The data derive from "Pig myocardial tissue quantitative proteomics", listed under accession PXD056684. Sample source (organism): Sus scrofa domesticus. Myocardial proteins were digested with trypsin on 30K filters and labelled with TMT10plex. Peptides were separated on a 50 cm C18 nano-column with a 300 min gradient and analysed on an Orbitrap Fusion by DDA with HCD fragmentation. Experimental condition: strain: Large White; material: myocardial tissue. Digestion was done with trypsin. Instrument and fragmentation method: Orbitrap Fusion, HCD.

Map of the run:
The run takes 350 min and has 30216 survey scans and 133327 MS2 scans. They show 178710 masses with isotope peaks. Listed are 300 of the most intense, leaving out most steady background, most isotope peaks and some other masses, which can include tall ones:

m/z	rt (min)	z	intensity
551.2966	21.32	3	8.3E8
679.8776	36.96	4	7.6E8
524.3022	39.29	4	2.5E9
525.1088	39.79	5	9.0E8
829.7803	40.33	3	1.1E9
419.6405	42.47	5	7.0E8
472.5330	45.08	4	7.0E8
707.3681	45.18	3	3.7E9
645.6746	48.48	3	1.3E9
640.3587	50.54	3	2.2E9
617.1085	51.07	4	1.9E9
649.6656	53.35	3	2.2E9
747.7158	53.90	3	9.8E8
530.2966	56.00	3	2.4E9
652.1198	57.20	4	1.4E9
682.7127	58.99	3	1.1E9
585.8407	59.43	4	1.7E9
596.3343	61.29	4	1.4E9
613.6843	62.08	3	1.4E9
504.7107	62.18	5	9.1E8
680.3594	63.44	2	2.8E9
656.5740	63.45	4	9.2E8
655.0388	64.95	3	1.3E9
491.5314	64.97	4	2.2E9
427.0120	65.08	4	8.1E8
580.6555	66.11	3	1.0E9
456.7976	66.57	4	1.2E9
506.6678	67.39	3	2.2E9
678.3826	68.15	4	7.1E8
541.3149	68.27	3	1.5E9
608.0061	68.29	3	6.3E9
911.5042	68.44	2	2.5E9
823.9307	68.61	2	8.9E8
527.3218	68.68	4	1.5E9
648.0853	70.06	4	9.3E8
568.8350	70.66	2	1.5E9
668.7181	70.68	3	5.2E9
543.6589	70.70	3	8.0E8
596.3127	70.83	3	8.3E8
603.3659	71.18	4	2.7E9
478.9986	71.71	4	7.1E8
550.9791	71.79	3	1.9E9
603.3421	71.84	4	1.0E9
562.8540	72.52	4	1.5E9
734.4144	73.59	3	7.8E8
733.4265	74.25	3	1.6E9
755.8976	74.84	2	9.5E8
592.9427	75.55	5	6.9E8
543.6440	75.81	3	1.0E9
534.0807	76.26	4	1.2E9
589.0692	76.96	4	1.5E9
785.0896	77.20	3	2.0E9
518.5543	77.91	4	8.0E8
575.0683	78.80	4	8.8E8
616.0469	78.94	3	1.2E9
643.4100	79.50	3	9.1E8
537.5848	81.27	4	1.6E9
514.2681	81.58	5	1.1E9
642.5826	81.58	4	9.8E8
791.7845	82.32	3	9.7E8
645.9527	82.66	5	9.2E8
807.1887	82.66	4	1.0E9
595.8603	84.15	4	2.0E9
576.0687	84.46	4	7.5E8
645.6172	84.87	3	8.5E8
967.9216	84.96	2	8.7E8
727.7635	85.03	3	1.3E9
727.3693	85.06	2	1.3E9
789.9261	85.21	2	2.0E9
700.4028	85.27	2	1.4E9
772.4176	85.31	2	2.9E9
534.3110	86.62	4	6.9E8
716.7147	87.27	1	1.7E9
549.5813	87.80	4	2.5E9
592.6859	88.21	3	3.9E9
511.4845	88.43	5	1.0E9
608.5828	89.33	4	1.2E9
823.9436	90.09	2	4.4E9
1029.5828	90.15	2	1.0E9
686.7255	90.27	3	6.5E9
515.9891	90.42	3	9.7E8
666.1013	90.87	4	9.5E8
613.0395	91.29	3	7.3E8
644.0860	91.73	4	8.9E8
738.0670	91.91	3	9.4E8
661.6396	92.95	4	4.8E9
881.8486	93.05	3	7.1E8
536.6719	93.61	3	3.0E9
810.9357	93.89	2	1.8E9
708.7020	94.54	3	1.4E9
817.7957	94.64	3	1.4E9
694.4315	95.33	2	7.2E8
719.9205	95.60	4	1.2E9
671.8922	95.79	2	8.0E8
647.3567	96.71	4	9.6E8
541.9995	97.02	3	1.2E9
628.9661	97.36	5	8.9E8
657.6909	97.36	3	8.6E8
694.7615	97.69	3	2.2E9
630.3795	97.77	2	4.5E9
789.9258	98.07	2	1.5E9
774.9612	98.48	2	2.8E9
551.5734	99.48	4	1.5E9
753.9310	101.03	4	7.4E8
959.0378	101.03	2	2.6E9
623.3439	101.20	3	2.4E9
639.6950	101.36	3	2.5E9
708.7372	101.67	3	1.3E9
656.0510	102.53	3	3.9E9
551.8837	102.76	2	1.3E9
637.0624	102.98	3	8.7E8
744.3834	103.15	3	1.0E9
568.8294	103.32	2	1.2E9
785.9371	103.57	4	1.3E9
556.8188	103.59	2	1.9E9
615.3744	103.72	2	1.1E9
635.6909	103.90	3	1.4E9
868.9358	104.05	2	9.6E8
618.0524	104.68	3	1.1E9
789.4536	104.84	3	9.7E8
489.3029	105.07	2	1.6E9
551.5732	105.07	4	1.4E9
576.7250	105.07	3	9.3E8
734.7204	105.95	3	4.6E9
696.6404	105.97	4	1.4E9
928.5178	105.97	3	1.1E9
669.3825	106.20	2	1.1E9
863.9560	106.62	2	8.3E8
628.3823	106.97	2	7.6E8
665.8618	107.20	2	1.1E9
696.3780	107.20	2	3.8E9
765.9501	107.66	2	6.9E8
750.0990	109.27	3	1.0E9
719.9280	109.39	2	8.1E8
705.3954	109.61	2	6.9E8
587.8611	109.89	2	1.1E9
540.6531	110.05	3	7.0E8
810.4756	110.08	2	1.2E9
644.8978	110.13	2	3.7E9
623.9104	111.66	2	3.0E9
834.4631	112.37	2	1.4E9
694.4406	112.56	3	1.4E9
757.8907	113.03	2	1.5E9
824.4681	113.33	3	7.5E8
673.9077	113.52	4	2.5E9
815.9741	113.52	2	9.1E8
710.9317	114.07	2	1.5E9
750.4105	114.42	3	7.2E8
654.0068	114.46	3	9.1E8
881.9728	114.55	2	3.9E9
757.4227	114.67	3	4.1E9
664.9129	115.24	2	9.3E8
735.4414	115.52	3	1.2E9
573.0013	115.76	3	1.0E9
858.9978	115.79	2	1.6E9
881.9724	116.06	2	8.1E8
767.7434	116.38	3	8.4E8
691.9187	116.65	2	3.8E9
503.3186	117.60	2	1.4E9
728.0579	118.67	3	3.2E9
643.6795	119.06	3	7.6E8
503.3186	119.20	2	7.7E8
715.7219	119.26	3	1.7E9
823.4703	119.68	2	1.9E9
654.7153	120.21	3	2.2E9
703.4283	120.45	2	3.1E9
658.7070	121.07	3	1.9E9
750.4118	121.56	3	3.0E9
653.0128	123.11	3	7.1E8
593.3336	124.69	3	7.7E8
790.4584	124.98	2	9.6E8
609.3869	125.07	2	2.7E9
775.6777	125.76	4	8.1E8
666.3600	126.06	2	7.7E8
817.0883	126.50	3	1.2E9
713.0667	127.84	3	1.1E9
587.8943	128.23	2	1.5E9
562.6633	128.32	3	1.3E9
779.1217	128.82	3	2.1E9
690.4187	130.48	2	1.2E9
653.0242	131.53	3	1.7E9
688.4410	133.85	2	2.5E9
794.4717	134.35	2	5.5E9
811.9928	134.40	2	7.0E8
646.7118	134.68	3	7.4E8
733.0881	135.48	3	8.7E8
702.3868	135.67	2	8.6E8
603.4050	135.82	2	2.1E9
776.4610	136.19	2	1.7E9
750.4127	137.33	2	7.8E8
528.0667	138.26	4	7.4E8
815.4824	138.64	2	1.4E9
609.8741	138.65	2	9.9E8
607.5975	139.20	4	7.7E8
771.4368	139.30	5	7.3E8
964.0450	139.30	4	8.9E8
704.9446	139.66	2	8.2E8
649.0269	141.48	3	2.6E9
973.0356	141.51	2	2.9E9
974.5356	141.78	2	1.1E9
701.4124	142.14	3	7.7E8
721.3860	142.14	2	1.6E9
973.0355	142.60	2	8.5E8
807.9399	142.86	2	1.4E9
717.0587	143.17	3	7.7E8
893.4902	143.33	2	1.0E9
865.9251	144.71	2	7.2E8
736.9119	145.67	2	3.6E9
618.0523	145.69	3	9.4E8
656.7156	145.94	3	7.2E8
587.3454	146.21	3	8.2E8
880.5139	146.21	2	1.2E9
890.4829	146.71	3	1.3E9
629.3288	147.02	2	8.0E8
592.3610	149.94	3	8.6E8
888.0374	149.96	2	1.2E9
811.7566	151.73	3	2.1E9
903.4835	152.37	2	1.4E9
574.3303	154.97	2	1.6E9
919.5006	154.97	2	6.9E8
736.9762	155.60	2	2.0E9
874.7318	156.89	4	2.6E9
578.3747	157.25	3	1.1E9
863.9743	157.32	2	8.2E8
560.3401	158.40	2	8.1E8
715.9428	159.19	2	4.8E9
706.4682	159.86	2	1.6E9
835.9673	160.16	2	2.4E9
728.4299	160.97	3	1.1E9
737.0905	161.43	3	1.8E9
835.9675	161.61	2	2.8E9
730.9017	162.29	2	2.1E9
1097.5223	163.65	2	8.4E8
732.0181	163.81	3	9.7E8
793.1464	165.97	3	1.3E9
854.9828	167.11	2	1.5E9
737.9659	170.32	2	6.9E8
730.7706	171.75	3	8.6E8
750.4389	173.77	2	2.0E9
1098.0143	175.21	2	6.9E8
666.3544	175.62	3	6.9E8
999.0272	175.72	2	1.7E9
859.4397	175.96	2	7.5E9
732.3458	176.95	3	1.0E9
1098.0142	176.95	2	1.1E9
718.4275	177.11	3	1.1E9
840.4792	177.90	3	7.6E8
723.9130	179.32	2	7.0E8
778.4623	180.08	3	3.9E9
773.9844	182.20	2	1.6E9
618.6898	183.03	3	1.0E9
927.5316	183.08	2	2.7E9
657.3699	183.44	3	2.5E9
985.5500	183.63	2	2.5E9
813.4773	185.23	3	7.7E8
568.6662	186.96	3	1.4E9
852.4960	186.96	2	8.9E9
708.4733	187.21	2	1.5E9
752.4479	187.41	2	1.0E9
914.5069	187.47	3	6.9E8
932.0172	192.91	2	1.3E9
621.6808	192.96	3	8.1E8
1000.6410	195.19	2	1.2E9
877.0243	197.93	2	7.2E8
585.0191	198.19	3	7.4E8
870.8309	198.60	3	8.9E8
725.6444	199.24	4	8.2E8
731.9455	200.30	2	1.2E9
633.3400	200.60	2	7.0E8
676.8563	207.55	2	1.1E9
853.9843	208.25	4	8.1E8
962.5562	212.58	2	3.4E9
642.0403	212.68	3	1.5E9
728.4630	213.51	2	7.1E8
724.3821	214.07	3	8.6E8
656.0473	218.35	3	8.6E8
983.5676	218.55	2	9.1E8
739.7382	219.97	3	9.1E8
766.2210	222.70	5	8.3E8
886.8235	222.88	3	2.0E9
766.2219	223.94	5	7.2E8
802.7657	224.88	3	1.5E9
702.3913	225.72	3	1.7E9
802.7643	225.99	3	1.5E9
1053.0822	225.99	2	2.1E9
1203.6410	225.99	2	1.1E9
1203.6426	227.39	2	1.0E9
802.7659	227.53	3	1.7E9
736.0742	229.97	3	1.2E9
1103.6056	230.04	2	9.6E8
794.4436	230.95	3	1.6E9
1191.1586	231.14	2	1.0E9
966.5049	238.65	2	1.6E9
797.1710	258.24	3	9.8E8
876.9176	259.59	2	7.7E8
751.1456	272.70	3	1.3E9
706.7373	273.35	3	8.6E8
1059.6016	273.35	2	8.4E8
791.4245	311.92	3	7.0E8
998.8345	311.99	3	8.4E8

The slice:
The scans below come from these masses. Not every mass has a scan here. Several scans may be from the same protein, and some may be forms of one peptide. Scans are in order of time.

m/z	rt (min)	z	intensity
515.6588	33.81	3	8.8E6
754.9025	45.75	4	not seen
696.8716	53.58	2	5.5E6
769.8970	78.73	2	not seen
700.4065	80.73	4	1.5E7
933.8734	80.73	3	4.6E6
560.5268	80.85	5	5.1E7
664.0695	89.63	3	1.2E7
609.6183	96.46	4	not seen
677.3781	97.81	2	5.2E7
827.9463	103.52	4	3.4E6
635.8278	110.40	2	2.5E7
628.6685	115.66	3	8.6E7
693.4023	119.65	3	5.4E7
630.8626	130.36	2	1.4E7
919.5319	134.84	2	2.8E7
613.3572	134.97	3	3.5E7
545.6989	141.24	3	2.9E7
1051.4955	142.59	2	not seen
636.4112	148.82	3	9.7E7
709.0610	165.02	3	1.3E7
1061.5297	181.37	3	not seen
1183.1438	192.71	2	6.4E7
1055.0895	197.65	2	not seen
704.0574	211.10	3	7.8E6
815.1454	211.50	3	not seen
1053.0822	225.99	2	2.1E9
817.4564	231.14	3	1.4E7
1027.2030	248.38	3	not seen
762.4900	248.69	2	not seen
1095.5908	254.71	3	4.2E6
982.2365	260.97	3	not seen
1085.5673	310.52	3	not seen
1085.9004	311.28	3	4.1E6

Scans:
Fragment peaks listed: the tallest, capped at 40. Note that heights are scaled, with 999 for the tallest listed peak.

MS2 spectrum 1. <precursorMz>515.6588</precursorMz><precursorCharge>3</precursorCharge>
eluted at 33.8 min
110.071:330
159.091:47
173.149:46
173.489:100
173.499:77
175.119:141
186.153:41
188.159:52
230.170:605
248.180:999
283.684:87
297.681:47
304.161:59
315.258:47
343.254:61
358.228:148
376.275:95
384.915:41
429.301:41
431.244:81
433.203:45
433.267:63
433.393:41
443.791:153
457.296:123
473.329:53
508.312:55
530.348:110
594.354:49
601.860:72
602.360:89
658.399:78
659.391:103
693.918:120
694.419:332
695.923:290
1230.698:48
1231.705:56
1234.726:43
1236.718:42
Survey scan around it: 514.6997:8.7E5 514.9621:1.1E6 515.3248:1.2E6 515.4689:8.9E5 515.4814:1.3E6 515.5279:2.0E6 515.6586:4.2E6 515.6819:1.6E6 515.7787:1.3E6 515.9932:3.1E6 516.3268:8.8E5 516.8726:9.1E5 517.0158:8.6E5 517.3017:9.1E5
Peptide matches:
* (tmt)-IAK(tmt)DEGPK(tmt) | strong, 90%
Identified fragments: 230.17 -> cleaved tag | 443.79 -> b4++ | 530.35 -> y3 | 659.39 -> y4 | 376.28 -> y1 | 602.36 -> y7++ iso1 | 601.86 -> y7++ | 343.25 -> b1 | 508.31 -> b5++ | 473.33 -> y2 | 315.26 -> a1

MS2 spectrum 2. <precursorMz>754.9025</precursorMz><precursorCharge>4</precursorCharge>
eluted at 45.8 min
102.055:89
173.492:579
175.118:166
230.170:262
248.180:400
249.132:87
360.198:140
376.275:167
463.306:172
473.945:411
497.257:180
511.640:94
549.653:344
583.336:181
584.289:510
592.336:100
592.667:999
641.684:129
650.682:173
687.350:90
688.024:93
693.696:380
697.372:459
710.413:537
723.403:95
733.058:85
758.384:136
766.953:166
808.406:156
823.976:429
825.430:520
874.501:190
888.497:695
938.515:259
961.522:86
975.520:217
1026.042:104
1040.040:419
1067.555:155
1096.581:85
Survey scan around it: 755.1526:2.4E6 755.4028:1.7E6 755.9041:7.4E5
Peptide matches: not identified

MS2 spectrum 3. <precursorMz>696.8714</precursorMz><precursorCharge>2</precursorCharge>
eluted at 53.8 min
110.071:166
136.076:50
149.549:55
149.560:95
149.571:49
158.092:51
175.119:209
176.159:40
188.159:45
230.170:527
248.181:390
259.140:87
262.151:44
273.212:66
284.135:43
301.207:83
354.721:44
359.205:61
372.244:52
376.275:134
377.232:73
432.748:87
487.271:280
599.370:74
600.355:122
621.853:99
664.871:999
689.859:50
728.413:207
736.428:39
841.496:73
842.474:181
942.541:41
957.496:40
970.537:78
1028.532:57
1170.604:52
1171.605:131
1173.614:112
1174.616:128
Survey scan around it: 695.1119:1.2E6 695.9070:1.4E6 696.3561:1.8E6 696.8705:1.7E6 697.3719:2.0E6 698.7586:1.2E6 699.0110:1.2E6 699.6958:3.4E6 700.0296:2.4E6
Peptide matches:
* (tmt)-AADLQLEM(ox)TR | very strong, 99%
Identified fragments: 664.87 -> precursor-CH4SO++ | 230.17 -> cleaved tag | 487.27 -> b3 | 175.12 -> y1 | 728.41 -> b5 | 842.47 -> y7-CH4SO | 600.36 -> b4 | 259.14 -> y2-NH3 | 301.21 -> b1 | 970.54 -> b7 | 841.50 -> b6 | 273.21 -> a1 | 359.21 -> y3-CH4SO | 1028.53 -> y9-CH4SO | 372.24 -> b2 | 158.09 -> y1-NH3 | 942.54 -> a7 | 957.50 -> y8-CH4SO

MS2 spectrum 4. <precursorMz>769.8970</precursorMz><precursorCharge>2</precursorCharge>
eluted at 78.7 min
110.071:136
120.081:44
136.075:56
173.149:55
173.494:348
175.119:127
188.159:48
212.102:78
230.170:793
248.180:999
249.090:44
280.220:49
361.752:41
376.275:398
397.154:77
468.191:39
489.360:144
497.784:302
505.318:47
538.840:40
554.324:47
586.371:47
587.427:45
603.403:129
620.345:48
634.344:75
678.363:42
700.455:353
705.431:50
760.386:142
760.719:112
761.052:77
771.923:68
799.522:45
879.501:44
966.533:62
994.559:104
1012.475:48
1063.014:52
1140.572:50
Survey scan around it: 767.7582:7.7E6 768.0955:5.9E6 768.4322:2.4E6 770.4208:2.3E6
Peptide matches: no confident match

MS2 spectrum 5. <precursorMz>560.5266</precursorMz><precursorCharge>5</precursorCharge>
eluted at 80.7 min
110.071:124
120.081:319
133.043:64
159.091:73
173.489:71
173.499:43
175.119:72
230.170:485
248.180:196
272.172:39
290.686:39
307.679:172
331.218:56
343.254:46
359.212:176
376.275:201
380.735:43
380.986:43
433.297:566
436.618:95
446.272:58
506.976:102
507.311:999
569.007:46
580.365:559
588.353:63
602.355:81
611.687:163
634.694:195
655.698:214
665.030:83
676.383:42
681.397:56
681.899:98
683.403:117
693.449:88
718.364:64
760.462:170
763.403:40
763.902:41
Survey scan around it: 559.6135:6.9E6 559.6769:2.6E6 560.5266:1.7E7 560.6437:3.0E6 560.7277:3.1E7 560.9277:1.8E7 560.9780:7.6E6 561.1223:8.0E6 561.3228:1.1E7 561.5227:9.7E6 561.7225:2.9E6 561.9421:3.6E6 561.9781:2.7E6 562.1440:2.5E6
Peptide matches:
* (tmt)-EPHK(tmt)K(tmt)PDPSEC(cam)LLFGK(tmt) | very strong, 99%
Identified fragments: 507.31 -> b7+++ | 433.30 -> y2 | 580.37 -> y3 | 230.17 -> cleaved tag | 120.08 -> immonium F | 376.28 -> y1 | 359.21 -> b1 | 760.46 -> b7++ | 611.69 -> b10+++ | 110.07 -> immonium H | 436.62 -> b5+++ | 693.45 -> y4 | 665.03 -> b11+++ | 133.04 -> immonium C(cam) | 331.22 -> a1 | 290.69 -> y3++

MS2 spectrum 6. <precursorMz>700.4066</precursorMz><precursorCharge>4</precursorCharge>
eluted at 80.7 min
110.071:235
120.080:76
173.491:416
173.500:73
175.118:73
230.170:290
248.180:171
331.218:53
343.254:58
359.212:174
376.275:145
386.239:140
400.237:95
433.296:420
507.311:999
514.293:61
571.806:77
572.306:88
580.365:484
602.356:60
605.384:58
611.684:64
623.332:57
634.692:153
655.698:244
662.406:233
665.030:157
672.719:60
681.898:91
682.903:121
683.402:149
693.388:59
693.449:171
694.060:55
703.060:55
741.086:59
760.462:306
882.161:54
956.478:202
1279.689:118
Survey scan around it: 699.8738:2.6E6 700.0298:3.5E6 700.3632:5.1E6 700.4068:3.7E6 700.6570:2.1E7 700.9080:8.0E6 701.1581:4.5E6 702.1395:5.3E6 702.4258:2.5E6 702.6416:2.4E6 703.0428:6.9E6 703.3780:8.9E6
The same neutral mass as scan 5, at another charge and at about the same time. Recurring here: scan 5's b7++, b7+++, b10+++, b11+++, y1, y2, y3 and y4.
Peptide matches:
* (tmt)-EPHK(tmt)K(tmt)PDPSEC(cam)LLFGK(tmt) | very strong, 99%
Identified fragments: 507.31 -> b7+++ | 580.37 -> y3 | 433.30 -> y2 | 760.46 -> b7++ | 230.17 -> cleaved tag | 110.07 -> immonium H | 359.21 -> b1 | 693.45 -> y4 | 665.03 -> b11+++ | 376.28 -> y1 | 1279.69 -> y9 | 120.08 -> immonium F | 611.68 -> b10+++ | 331.22 -> a1

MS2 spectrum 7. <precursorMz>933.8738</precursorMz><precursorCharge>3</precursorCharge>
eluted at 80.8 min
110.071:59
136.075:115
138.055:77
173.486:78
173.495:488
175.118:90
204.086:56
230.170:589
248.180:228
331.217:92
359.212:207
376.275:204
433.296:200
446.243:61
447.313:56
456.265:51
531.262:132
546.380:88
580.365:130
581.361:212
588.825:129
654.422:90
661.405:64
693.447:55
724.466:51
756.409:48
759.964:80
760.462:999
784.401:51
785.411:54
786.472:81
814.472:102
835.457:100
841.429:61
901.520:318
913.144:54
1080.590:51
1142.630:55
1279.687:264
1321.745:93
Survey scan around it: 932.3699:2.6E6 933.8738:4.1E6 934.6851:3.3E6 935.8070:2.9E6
Peptide matches:
* (tmt)-EPHK(tmt)K(tmt)PDPSEC(cam)LLFGK(tmt) selected as M+1 | very strong, 99%
Identified fragments: 760.46 -> b7++ | 230.17 -> cleaved tag | 1279.69 -> y9 | 359.21 -> b1 | 376.28 -> y1 | 433.30 -> y2 | 580.37 -> y3 | 331.22 -> a1 | 654.42 -> b5++ | 110.07 -> immonium H | 693.45 -> y4 | 456.27 -> b2

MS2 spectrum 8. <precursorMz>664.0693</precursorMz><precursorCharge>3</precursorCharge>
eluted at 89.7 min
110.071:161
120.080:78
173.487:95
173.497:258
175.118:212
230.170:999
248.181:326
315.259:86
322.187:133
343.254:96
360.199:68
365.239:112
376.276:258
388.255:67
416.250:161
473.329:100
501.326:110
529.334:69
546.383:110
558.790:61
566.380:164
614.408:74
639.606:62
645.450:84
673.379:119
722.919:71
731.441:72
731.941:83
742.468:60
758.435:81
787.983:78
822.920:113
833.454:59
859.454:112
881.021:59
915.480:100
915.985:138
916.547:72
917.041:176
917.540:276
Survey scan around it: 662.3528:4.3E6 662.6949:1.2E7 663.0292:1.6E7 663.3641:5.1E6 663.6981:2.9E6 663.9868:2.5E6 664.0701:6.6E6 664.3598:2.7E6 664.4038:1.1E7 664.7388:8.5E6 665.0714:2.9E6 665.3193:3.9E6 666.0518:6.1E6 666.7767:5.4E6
Peptide matches:
* (tmt)-WISQDK(tmt)EVAVK(tmt) | very strong, 99%
Identified fragments: 230.17 -> cleaved tag | 376.28 -> y1 | 566.38 -> y6++ | 416.25 -> b1 | 673.38 -> b7++ | 859.45 -> b5 | 546.38 -> y3 | 645.45 -> y4 | 731.94 -> y9++ iso1 | 758.44 -> b9++ | 787.98 -> y10++ | 731.44 -> y9++ | 722.92 -> b8++ | 529.33 -> b2 | 388.26 -> a1

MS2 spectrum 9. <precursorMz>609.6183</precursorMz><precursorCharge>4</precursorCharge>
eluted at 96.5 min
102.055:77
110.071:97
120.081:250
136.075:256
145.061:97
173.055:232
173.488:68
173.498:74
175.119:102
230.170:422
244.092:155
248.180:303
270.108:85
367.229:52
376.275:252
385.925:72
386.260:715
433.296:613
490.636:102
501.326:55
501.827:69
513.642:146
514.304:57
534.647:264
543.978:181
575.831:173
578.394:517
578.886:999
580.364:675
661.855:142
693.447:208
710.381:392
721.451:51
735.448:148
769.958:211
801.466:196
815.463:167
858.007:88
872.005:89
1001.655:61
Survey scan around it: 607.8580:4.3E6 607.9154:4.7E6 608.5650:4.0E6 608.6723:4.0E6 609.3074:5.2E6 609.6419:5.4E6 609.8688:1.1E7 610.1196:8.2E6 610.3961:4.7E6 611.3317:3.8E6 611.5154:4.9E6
Compared with scan 5, the neutral mass is about 363.15 Da lighter. Shared peaks include scan 5's y1, y2, y3 and y4. Shifted by that mass, divided by the ion's charge: scan 5's b7++ to 578.89 (b4++ here), b7+++ to 386.26 (b4+++ here), b10+++ to 490.64 (b7+++ here), b11+++ to 543.98 (b8+++ here).
Peptide matches:
* (tmt)-K(tmt)K(tmt)PDPSEC(cam)LLFGK(tmt) | very strong, 99%
Identified fragments: 578.89 -> b4++ | 386.26 -> b4+++ | 580.36 -> y3 | 433.30 -> y2 | 230.17 -> cleaved tag | 376.28 -> y1 | 120.08 -> immonium F | 693.45 -> y4 | 543.98 -> b8+++ | 815.46 -> b8++ | 735.45 -> b7++ | 490.64 -> b7+++ | 872.01 -> b9++ | 102.06 -> immonium E

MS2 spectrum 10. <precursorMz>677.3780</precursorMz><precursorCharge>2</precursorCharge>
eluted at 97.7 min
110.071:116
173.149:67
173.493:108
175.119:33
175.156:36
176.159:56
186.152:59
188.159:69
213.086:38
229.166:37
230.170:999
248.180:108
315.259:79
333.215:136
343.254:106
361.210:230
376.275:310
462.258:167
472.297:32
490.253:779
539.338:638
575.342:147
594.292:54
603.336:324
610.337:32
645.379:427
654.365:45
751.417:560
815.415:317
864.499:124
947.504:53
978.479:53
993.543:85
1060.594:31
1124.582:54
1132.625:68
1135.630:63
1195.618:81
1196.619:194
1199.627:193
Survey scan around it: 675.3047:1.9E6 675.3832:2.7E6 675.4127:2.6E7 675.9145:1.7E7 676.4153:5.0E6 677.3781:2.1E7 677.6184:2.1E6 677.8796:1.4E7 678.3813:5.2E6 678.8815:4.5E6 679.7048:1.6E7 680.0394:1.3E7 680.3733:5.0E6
Peptide matches:
* (tmt)-MELPDYK(tmt) | very strong, 99%
Identified fragments: 230.17 -> cleaved tag | 490.25 -> b2 | 539.34 -> y2 | 751.42 -> y4 | 603.34 -> b3 | 815.42 -> b5 | 376.28 -> y1 | 361.21 -> b1 | 462.26 -> a2 | 575.34 -> a3 | 333.22 -> a1 | 864.50 -> y5 | 993.54 -> y6 | 978.48 -> b6 | 654.37 -> y3 | 213.09 -> int. PD

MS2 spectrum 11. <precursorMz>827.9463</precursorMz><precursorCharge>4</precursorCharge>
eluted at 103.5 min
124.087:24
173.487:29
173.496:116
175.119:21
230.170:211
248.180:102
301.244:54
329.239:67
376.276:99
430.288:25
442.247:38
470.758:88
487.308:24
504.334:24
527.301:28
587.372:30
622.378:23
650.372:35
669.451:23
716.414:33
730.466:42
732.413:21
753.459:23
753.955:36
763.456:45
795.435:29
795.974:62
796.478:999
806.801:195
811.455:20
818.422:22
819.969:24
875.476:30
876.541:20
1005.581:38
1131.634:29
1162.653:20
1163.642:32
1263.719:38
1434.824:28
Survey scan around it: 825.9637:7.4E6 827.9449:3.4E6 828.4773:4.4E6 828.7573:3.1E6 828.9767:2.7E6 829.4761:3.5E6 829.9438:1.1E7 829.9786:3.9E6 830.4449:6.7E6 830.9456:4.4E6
Peptide matches: not identified

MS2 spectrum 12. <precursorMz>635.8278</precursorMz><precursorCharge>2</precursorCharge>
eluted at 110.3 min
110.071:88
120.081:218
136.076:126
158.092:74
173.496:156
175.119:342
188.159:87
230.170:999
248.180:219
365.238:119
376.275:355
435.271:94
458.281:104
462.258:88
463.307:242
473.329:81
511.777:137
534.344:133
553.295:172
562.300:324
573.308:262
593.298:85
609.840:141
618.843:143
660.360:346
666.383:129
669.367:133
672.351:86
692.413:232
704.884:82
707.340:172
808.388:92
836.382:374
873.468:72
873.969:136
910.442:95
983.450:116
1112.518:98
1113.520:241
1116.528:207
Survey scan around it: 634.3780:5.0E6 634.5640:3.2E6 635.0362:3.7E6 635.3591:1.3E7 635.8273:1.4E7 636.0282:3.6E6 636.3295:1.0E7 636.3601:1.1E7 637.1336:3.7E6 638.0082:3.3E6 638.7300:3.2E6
Peptide matches:
* (tmt)-MTMNEFLR | very strong, 99%
Identified fragments: 230.17 -> cleaved tag | 836.38 -> b5 | 175.12 -> y1 | 120.08 -> immonium F | 707.34 -> b4 | 983.45 -> b6 | 910.44 -> y7 | 435.27 -> y3 | 808.39 -> a5 | 462.26 -> b2 | 593.30 -> b3 | 158.09 -> y1-NH3

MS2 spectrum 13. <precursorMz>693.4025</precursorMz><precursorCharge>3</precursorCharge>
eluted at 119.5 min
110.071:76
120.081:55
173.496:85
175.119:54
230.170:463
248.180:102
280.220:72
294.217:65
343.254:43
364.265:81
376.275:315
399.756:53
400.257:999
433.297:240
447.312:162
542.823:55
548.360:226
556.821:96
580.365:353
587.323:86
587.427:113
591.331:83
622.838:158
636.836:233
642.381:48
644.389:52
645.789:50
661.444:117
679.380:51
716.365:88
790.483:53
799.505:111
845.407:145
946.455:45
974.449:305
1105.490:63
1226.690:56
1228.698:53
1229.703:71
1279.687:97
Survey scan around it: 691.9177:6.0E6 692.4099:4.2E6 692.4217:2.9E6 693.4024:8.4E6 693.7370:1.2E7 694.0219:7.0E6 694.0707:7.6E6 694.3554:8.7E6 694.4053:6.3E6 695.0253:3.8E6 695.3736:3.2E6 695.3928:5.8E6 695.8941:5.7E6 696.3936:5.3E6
Against scan 9, this peptide measures about 357.26 Da lighter. The peaks in common include that scan's y1, y2 and y3. Shifted by that mass, divided by the ion's charge: that scan's b4++ to 400.26 (b3++ here), b7++ to 556.82 (b6++ here), b8++ to 636.84 (b7++ here).
Peptide matches:
* (tmt)-K(tmt)PDPSEC(cam)LLFGK(tmt) | very strong, 99%
Identified fragments: 400.26 -> b3++ | 230.17 -> cleaved tag | 580.37 -> y3 | 376.28 -> y1 | 433.30 -> y2 | 636.84 -> b7++ | 587.43 -> b1 | 799.51 -> b3 | 1279.69 -> y9 | 556.82 -> b6++ | 294.22 -> b1++ | 120.08 -> immonium F
Another precursor seems to contribute: (tmt)-LEDEEEMNAELTAK(tmt) (3+, m/z 694.02): 447.31 -> y2 | 548.36 -> y3 | 587.32 -> b3 | 661.44 -> y4 | 716.37 -> b4 | 790.48 -> y5 | 845.41 -> b5 | 974.45 -> b6 | 1105.49 -> b7

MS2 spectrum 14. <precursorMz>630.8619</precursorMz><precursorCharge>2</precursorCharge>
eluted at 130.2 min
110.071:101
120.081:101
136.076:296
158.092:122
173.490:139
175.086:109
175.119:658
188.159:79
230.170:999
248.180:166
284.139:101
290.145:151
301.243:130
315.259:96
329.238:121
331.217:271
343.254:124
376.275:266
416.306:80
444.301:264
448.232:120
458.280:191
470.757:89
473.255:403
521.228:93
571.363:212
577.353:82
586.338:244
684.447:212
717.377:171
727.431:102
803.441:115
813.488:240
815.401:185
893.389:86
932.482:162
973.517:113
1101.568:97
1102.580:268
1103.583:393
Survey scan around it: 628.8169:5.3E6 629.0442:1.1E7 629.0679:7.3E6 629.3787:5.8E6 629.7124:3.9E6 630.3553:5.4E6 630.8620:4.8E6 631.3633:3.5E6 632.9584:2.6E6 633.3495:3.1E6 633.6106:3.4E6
Peptide matches:
* (tmt)-VELLEC(cam)IR | very strong, 99%
Identified fragments: 230.17 -> cleaved tag | 175.12 -> y1 | 813.49 -> b5 | 571.36 -> b3 | 684.45 -> b4 | 458.28 -> b2 | 932.48 -> y7 | 301.24 -> a1 | 158.09 -> y1-NH3 | 329.24 -> b1 | 448.23 -> y3 | 803.44 -> y6 | 973.52 -> b6

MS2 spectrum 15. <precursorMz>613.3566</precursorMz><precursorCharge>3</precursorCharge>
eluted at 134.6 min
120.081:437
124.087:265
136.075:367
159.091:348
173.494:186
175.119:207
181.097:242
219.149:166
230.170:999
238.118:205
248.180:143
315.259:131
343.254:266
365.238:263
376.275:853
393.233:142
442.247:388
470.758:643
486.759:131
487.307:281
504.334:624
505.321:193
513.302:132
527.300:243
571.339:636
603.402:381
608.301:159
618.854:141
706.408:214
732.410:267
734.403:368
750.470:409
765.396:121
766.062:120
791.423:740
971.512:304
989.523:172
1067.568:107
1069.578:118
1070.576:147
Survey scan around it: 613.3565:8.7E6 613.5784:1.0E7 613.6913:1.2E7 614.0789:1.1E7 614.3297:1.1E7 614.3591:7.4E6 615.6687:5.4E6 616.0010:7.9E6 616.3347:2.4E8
Peptide matches:
* (tmt)-IGGNYGPTVFVQK(tmt) | very strong, 99%
Identified fragments: 230.17 -> cleaved tag | 376.28 -> y1 | 791.42 -> b6 | 571.34 -> b4 | 504.33 -> y2 | 120.08 -> immonium F | 750.47 -> y4 | 603.40 -> y3 | 734.40 -> b5 | 136.08 -> immonium Y | 971.51 -> b8-H2O | 487.31 -> y2-NH3 | 343.25 -> b1 | 706.41 -> a5 | 989.52 -> b8 | 1070.58 -> b9-H2O | 315.26 -> a1

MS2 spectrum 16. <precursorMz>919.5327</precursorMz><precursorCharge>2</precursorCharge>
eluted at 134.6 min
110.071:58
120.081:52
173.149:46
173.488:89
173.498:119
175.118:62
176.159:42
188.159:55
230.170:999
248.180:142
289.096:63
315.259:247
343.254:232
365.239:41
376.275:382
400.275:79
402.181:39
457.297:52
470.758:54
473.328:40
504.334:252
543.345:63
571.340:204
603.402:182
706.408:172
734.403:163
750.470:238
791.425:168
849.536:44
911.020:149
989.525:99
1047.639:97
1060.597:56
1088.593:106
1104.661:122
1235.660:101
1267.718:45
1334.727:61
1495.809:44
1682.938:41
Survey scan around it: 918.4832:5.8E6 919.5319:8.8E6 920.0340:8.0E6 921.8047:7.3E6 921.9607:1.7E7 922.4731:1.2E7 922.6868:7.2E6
The same neutral mass as scan 15, in a different charge state and at about the same time. Shared peaks include that scan's b4, b5, b6, b8, y1, y2, y3 and y4.
Peptide matches:
* (tmt)-IGGNYGPTVFVQK(tmt) | very strong, 99%
Identified fragments: 230.17 -> cleaved tag | 376.28 -> y1 | 504.33 -> y2 | 315.26 -> a1 | 750.47 -> y4 | 343.25 -> b1 | 571.34 -> b4 | 603.40 -> y3 | 706.41 -> a5 | 791.43 -> b6 | 734.40 -> b5 | 911.02 -> precursor-NH3++ | 1104.66 -> y8 | 1088.59 -> b9 | 1235.66 -> b10 | 989.53 -> b8 | 1047.64 -> y7 | 400.28 -> b2 | 543.35 -> a4 | 1334.73 -> b11 | 1060.60 -> a9 | 457.30 -> b3 | 120.08 -> immonium F | 1267.72 -> y9 | 1495.81 -> y12 | 849.54 -> y5

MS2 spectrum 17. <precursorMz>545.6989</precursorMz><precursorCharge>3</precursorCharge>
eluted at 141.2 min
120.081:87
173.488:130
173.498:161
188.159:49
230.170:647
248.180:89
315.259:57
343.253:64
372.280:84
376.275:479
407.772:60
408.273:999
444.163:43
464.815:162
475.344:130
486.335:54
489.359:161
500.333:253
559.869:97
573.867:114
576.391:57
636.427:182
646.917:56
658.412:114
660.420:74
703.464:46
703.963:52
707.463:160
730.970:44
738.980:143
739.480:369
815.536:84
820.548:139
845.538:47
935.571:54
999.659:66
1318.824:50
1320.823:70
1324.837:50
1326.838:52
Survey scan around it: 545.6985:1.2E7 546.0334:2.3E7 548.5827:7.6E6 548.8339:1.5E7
Peptide matches:
* (tmt)-LK(tmt)DLAFLK(tmt) | very strong, 99%
Identified fragments: 408.27 -> b3++ | 230.17 -> cleaved tag | 376.28 -> y1 | 500.33 -> b5++ | 636.43 -> y3 | 464.82 -> b4++ | 489.36 -> y2 | 707.46 -> y4 | 820.55 -> y5 | 573.87 -> b6++ | 120.08 -> immonium F | 815.54 -> b3 | 999.66 -> b5 | 343.25 -> b1 | 315.26 -> a1 | 646.92 -> y7++ | 935.57 -> y6

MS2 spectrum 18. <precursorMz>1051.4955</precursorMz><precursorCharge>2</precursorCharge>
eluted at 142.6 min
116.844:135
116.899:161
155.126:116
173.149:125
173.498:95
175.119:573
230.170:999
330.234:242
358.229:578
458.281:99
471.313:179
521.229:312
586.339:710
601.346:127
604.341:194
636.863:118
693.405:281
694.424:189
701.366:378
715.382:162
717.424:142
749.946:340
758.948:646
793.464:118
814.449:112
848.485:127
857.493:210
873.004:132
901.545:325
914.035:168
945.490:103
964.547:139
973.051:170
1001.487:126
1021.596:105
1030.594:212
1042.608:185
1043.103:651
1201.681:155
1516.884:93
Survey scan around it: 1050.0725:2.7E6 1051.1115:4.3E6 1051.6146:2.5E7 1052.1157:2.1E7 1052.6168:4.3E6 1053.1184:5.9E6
Peptide matches:
* (tmt)-K(succ)GADIMYTGTVDC(cam)WR | strong, 90%
Identified fragments: 230.17 -> cleaved tag | 586.34 -> b3 | 175.12 -> y1 | 701.37 -> b4 | 521.23 -> y3 | 814.45 -> b5 | 945.49 -> b6 | 458.28 -> b1

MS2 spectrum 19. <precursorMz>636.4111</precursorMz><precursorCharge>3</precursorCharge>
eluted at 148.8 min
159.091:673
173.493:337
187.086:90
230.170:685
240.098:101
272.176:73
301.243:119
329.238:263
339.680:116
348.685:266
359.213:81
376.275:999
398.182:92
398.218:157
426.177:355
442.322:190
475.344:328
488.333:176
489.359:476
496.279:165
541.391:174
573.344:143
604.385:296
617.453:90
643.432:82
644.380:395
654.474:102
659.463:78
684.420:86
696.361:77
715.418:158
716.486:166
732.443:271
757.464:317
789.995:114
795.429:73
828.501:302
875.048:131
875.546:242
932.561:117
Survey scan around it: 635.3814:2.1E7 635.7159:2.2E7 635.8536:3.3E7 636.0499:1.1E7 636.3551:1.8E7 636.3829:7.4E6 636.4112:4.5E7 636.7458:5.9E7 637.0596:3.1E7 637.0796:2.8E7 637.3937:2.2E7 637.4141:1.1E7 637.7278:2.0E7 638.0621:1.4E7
Peptide matches:
* (tmt)-VLVLYDEIK(tmt)K(tmt) | moderate, 65%
* (tmt)-VLVLYDELK(tmt)K(tmt) | very weak, 30%
The I/L forms fit the peaks equally well.
Identified fragments for the leading candidate: 376.28 -> y1 | 230.17 -> cleaved tag | 329.24 -> b1 | 442.32 -> b2 | 488.33 -> y4++ | 541.39 -> b3 | 715.42 -> int. DEIK(tmt) | 301.24 -> a1 | 932.56 -> b6 | 790.00 -> y9++ | 654.47 -> b4

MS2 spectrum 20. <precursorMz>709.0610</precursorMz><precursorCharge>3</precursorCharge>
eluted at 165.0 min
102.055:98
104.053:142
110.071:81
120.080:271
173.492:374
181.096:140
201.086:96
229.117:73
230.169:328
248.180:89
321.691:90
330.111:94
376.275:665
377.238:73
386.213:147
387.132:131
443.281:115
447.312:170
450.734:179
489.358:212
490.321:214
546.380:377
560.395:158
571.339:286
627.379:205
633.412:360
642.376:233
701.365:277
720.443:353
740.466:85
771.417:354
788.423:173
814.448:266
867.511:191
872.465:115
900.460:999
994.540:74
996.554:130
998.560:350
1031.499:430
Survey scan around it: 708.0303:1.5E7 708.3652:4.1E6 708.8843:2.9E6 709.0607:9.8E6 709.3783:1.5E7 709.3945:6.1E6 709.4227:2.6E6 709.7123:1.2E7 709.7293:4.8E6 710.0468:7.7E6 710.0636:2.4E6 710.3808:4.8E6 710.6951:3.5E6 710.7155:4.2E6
Peptide matches:
* (tmt)-FLHIPTM(ox)ENGPELILR | strong, 90%
Identified fragments: 230.17 -> cleaved tag | 120.08 -> immonium F | 490.32 -> b2 | 627.38 -> b3 | 104.05 -> immonium M | 102.06 -> immonium E | 740.47 -> b4 | 110.07 -> immonium H | 377.24 -> b1
Another precursor seems to contribute: (tmt)-NVQAEEMVEFSSGLK(tmt) (3+, m/z 709.38): 376.28 -> y1 | 443.28 -> b2 | 489.36 -> y2 | 546.38 -> y3 | 571.34 -> b3 | 633.41 -> y4 | 642.38 -> b4 | 720.44 -> y5 | 771.42 -> b5 | 867.51 -> y6 | 900.46 -> b6 | 996.55 -> y7 | 1031.50 -> b7

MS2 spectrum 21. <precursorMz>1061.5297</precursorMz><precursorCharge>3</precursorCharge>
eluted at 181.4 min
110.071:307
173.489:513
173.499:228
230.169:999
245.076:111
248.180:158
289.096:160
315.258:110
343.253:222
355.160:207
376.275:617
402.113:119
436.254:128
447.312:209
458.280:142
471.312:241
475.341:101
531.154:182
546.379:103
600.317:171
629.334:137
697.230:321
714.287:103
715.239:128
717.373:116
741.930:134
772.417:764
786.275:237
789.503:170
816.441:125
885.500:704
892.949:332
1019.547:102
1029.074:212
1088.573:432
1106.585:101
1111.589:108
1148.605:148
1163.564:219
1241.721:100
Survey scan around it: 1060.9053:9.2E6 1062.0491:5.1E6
Peptide matches:
* (tmt)-LDC(cam)VVNNAGSHPPLQWPEETSIQGFR selected as M+2 | weak, 55%
Identified fragments: 230.17 -> cleaved tag | 892.95 -> y15++ | 110.07 -> immonium H | 343.25 -> b1 | 1163.56 -> y10 | 458.28 -> b2 | 816.44 -> b5 | 717.37 -> b4 | 315.26 -> a1

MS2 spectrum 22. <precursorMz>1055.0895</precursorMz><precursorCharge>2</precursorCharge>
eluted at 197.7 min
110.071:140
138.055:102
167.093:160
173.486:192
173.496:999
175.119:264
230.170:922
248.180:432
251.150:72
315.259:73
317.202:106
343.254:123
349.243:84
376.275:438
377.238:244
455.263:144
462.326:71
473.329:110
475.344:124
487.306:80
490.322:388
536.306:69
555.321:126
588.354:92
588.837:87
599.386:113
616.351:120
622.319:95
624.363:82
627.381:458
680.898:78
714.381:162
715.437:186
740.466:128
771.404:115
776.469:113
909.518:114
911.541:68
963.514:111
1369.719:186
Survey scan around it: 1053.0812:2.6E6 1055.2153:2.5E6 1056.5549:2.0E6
Against scan 20, the neutral mass is about 16.00 Da lighter. The peaks in common include that scan's b1, b2, b3 and b4.
Peptide matches:
* (tmt)-FLHIPTMENGPELILR | strong, 90%
Identified fragments: 230.17 -> cleaved tag | 627.38 -> b3 | 490.32 -> b2 | 175.12 -> y1 | 377.24 -> b1 | 1369.72 -> b10 | 110.07 -> immonium H | 740.47 -> b4 | 599.39 -> a3 | 349.24 -> a1 | 462.33 -> a2

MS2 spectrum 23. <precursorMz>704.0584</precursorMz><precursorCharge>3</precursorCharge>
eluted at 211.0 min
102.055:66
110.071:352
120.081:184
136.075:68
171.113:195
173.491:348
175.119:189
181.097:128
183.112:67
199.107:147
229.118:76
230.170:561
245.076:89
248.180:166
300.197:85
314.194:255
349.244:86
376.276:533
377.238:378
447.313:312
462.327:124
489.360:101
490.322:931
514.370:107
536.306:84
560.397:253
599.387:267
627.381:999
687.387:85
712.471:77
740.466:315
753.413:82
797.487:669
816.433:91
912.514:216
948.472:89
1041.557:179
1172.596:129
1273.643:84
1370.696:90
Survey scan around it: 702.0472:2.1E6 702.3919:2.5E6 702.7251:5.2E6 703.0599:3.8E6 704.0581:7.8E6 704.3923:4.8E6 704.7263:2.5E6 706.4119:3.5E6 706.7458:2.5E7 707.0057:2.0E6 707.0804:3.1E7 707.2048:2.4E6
Relative to scan 22, the neutral mass is about 0.99 Da heavier. The peaks in common include that scan's b1, b2, b3, b4 and y1. Shifted by that mass: scan 22's b10 to 1370.70.
Peptide matches:
* (tmt)-FLHIPTMEN(deam)GPELILR | very strong, 99%
Identified fragments: 627.38 -> b3 | 490.32 -> b2 | 797.49 -> y7 | 230.17 -> cleaved tag | 377.24 -> b1 | 110.07 -> immonium H | 740.47 -> b4 | 599.39 -> a3 | 314.19 -> b3++ | 912.51 -> y8 | 171.11 -> int. PT-CO | 175.12 -> y1 | 120.08 -> immonium F | 1041.56 -> y9 | 199.11 -> int. PT | 1172.60 -> y10 | 181.10 -> int. PT-H2O | 462.33 -> a2 | 514.37 -> y4 | 1370.70 -> b10 | 245.08 -> int. EN(deam) | 349.24 -> a1 | 1273.64 -> y11 | 712.47 -> a4 | 102.06 -> immonium E

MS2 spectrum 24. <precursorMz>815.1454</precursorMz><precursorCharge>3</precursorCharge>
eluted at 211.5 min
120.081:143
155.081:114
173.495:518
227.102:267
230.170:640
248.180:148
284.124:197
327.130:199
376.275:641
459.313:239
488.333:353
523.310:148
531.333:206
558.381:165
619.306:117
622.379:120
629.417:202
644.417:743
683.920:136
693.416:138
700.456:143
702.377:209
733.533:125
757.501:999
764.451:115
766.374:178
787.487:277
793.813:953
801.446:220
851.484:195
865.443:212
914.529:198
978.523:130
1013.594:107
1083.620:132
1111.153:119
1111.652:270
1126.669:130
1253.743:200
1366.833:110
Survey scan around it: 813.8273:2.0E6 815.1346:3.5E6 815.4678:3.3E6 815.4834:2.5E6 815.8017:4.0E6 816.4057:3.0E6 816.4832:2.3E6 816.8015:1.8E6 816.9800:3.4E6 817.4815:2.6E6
Peptide matches:
* (tmt)-GM(ox)GGAFVLVLYDELK(tmt)K(tmt) | weak, 50%
* (tmt)-GM(ox)GGAFVLVLYDEIK(tmt)K(tmt) | weak, 50%
The I/L forms fit the peaks equally well.
Identified fragments for the leading candidate: 793.81 -> precursor-CH4SO+++ | 376.28 -> y1 | 230.17 -> cleaved tag | 488.33 -> y4++ | 801.45 -> b7-CH4SO | 865.44 -> b7 | 702.38 -> b6-CH4SO | 1253.74 -> y6 | 914.53 -> b8-CH4SO | 766.37 -> b6 | 120.08 -> immonium F | 683.92 -> y7++ | 978.52 -> b8 | 733.53 -> y2 | 619.31 -> b5 | 1366.83 -> y7 | 1013.59 -> b9-CH4SO
Another precursor seems to contribute: (tmt)-TVTLIPGDGIGPEISAAVM(ox)K(tmt) (3+, m/z 815.14): 523.31 -> y2 | 531.33 -> b3 | 622.38 -> y3 | 644.42 -> b4 | 693.42 -> y4 | 757.50 -> b5 | 764.45 -> y5 | 851.48 -> y6 | 1083.62 -> b9

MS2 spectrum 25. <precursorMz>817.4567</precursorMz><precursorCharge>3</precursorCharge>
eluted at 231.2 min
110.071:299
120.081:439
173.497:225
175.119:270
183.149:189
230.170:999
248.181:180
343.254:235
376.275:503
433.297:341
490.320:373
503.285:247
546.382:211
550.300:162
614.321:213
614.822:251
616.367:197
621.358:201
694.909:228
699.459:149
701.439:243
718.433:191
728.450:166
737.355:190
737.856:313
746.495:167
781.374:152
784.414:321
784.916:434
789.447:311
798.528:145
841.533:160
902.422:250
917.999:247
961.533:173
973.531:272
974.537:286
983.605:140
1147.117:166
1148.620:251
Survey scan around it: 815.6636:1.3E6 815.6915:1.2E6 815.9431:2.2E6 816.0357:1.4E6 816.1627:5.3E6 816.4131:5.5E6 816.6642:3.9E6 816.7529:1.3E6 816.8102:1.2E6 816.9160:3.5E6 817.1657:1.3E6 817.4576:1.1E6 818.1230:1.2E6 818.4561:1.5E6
Peptide matches:
* (tmt)-LC(cam)LPSFDK(tmt)VELLEC(cam)IR | strong, 90%
Identified fragments: 230.17 -> cleaved tag | 120.08 -> immonium F | 974.54 -> y14++ | 175.12 -> y1 | 503.29 -> b2 | 918.00 -> y13++ | 343.25 -> b1 | 694.91 -> y9++ | 616.37 -> b3 | 699.46 -> int. K(tmt)VEL
Another precursor seems to contribute: (tmt)-FIIDGWHEMDSQNPLFQPSPAMNK(tmt) (4+, m/z 815.91): 376.28 -> y1 | 490.32 -> b2 | 621.36 -> y3 | 718.43 -> b4 | 789.45 -> y5 | 961.53 -> b6 | 973.53 -> y7

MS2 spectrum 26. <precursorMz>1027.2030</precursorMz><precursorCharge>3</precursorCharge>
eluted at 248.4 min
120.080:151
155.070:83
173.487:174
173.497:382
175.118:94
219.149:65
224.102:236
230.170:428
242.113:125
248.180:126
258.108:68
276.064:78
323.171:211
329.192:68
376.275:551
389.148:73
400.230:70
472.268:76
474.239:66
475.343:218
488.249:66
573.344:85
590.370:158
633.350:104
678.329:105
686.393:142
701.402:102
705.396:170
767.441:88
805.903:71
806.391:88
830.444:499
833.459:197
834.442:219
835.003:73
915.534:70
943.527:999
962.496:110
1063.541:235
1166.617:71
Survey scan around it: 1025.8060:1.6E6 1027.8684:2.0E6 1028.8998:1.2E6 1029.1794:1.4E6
Peptide matches:
* (tmt)-TLEQELPGSVFVLC(cam)DVTQEDDVK(tmt) | very strong, 99%
Identified fragments: 943.53 -> b6 | 376.28 -> y1 | 830.44 -> b5 | 230.17 -> cleaved tag | 224.10 -> int. PGS-H2O | 1063.54 -> y7 | 834.44 -> y5 | 475.34 -> y2 | 705.40 -> y4 | 590.37 -> y3 | 120.08 -> immonium F | 242.11 -> int. PGS | 962.50 -> y6 | 701.40 -> b4 | 573.34 -> b3 | 276.06 -> int. C(cam)D | 389.15 -> int. LC(cam)D | 1166.62 -> b9-H2O | 915.53 -> a6 | 258.11 -> int. EQ | 488.25 -> int. PGSVF

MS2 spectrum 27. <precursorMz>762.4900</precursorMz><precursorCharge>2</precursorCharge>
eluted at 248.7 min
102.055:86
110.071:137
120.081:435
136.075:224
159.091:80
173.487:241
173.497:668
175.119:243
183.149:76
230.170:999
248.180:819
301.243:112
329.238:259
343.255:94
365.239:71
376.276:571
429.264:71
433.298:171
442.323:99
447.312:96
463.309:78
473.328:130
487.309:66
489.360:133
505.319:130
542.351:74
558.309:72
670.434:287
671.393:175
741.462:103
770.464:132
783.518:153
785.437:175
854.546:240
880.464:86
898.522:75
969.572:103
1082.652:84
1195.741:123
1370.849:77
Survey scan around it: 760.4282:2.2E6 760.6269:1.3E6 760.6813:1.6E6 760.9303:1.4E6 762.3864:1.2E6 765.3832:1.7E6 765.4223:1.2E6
Peptide matches:
* (tmt)-VILDLPLVIGSR | very strong, 99%
Identified fragments: 230.17 -> cleaved tag | 670.43 -> b4 | 329.24 -> b1 | 175.12 -> y1 | 854.55 -> y8 | 783.52 -> b5 | 1195.74 -> y11 | 301.24 -> a1 | 969.57 -> y9 | 741.46 -> y7 | 442.32 -> b2 | 1082.65 -> y10

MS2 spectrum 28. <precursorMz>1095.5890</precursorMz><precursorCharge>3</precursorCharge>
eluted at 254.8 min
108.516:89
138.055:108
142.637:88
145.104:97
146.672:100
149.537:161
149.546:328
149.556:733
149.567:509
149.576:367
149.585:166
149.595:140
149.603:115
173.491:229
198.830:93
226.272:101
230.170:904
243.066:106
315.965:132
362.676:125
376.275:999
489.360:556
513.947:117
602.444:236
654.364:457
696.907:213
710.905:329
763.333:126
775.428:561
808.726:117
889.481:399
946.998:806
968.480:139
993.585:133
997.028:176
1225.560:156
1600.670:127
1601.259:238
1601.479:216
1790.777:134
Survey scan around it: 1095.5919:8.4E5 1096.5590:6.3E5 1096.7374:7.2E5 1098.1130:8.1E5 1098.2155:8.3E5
Peptide matches: no reliable match

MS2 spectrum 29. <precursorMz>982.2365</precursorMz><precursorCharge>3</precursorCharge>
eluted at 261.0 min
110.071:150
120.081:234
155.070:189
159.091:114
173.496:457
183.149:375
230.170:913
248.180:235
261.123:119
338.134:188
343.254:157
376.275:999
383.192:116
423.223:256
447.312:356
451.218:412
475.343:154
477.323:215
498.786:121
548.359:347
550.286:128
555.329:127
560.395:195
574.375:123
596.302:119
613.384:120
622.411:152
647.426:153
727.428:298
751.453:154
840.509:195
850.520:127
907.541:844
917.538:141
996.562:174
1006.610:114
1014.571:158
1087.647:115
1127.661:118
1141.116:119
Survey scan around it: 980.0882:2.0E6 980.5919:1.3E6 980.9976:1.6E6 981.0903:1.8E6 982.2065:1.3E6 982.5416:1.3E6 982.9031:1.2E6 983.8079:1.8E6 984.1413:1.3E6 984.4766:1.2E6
Peptide matches:
* (tmt)-GNVINISSLVGAIGQSQAVPYVATK(tmt) | strong, 90%
Identified fragments: 376.28 -> y1 | 230.17 -> cleaved tag | 907.54 -> y6 | 548.36 -> y3 | 727.43 -> b5 | 477.32 -> y2 | 840.51 -> b6 | 996.56 -> b8-H2O | 1014.57 -> b8 | 647.43 -> y4 | 613.38 -> b4 | 1127.66 -> b9 | 1006.61 -> y7

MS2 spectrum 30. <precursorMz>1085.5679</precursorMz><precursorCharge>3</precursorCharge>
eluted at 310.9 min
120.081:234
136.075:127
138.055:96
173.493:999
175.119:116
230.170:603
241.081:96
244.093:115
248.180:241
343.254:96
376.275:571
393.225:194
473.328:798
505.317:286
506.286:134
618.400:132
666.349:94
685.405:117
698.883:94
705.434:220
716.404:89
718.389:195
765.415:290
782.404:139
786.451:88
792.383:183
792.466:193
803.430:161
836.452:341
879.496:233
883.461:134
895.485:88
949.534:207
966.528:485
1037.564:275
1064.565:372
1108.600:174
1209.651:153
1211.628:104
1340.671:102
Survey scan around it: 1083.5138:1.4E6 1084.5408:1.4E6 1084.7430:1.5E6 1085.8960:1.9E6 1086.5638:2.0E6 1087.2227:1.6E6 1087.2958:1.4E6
Peptide matches:
* (tmt)-VNC(cam)ISPGNIWTPLWEELAASTPDPK(tmt) selected as M+1 | weak, 60%
* (tmt)-VNC(cam)ISPGN(deam)IWTPLWEELAASTPDPK(tmt) | very weak, 15%
Either deamidation, or the instrument picked a heavier isotope.
Identified fragments for the leading candidate: 473.33 -> y2 | 230.17 -> cleaved tag | 376.28 -> y1 | 803.43 -> b5 | 883.46 -> b6-NH3 | 685.41 -> y4 | 716.40 -> b4 | 786.45 -> y5

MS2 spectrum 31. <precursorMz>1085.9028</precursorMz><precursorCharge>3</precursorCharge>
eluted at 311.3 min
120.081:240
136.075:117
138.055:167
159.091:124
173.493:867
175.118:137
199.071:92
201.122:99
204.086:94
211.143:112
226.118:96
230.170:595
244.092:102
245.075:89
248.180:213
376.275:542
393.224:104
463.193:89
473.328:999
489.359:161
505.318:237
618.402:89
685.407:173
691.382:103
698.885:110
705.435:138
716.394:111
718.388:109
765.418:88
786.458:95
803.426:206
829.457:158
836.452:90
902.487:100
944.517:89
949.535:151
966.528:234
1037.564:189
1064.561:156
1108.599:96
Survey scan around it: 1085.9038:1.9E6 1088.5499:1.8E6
Peptide matches:
* (tmt)-VNC(cam)ISPGNIWTPLWEELAASTPDPK(tmt) selected as M+2 | moderate, 80%
* (tmt)-VNC(cam)ISPGN(deam)IWTPLWEELAASTPDPK(tmt) selected as M+1 | very weak, 10%
Either deamidation, or the instrument picked a heavier isotope.
Identified fragments for the leading candidate: 473.33 -> y2 | 230.17 -> cleaved tag | 376.28 -> y1 | 803.43 -> b5 | 685.41 -> y4 | 159.09 -> immonium W | 716.39 -> b4 | 786.46 -> y5 | 944.52 -> y7

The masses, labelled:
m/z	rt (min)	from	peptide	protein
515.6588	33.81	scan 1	(tmt)-IAK(tmt)DEGPK(tmt)	SLC25A4
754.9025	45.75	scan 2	unassigned	-
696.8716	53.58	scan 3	(tmt)-AADLQLEM(ox)TR	BCAT2
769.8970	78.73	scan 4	unassigned	-
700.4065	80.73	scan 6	(tmt)-EPHK(tmt)K(tmt)PDPSEC(cam)LLFGK(tmt)	BCAT2
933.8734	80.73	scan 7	(tmt)-EPHK(tmt)K(tmt)PDPSEC(cam)LLFGK(tmt) selected as M+1	BCAT2
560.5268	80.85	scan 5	(tmt)-EPHK(tmt)K(tmt)PDPSEC(cam)LLFGK(tmt)	BCAT2
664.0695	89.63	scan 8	(tmt)-WISQDK(tmt)EVAVK(tmt)	MAP3K20
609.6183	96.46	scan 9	(tmt)-K(tmt)K(tmt)PDPSEC(cam)LLFGK(tmt)	BCAT2
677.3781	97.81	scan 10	(tmt)-MELPDYK(tmt)	NDUFB3
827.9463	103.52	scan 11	unassigned	-
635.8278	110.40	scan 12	(tmt)-MTMNEFLR	BCAT2
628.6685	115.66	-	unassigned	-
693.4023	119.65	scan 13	(tmt)-K(tmt)PDPSEC(cam)LLFGK(tmt)	BCAT2
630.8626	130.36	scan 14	(tmt)-VELLEC(cam)IR	BCAT2
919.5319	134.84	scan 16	(tmt)-IGGNYGPTVFVQK(tmt)	BCAT2
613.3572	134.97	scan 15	(tmt)-IGGNYGPTVFVQK(tmt)	BCAT2
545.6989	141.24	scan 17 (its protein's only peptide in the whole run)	(tmt)-LK(tmt)DLAFLK(tmt)	Uncharacterized protein (A0A5G2R965) (rests on one peptide)
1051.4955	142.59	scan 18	(tmt)-K(succ)GADIMYTGTVDC(cam)WR	SLC25A4
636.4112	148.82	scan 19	(tmt)-VLVLYDEIK(tmt)K(tmt) (I or L uncertain)	SLC25A4
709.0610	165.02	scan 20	(tmt)-FLHIPTM(ox)ENGPELILR	BCAT2
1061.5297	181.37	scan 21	(tmt)-LDC(cam)VVNNAGSHPPLQWPEETSIQGFR selected as M+2 (uncertain)	BCAT2, if the peptide is right
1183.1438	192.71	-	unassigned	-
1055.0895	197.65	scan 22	(tmt)-FLHIPTMENGPELILR	BCAT2
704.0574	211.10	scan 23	(tmt)-FLHIPTMEN(deam)GPELILR	BCAT2
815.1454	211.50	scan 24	(tmt)-GM(ox)GGAFVLVLYDELK(tmt)K(tmt) (I or L uncertain)	SLC25A4
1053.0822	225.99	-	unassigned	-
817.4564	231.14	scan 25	(tmt)-LC(cam)LPSFDK(tmt)VELLEC(cam)IR	BCAT2
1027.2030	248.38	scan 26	(tmt)-TLEQELPGSVFVLC(cam)DVTQEDDVK(tmt)	BCAT2
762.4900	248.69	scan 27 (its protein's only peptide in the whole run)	(tmt)-VILDLPLVIGSR	TXNIP (rests on one peptide)
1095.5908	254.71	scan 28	unassigned	-
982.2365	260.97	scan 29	(tmt)-GNVINISSLVGAIGQSQAVPYVATK(tmt)	BCAT2
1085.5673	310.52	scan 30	(tmt)-VNC(cam)ISPGNIWTPLWEELAASTPDPK(tmt) selected as M+1 (uncertain)	BCAT2, if the peptide is right
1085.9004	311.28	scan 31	(tmt)-VNC(cam)ISPGNIWTPLWEELAASTPDPK(tmt) selected as M+2 (uncertain)	BCAT2

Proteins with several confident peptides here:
- Scans 1, 18, 19 and 24: 4 peptides of ADP/ATP translocase (SLC25A4, A0A4X1VRN7). These scans cover residues 245-259, 261-268 and 281-296 of its 298 residues.
- Scans 3, 5, 6, 7, 9, 12, 13, 14, 15, 16, 20, 22, 23, 25, 26, 29 and 31: 12 peptides of Branched-chain-amino-acid aminotransferase, mitochondrial (BCAT2, A0A8D1P2D0). These scans cover residues 48-70, 134-158, 179-203, 239-264, 340-355, 436-448, 524-531 and 562-577 of its 598 residues. Scans 21 and 30 may belong here too.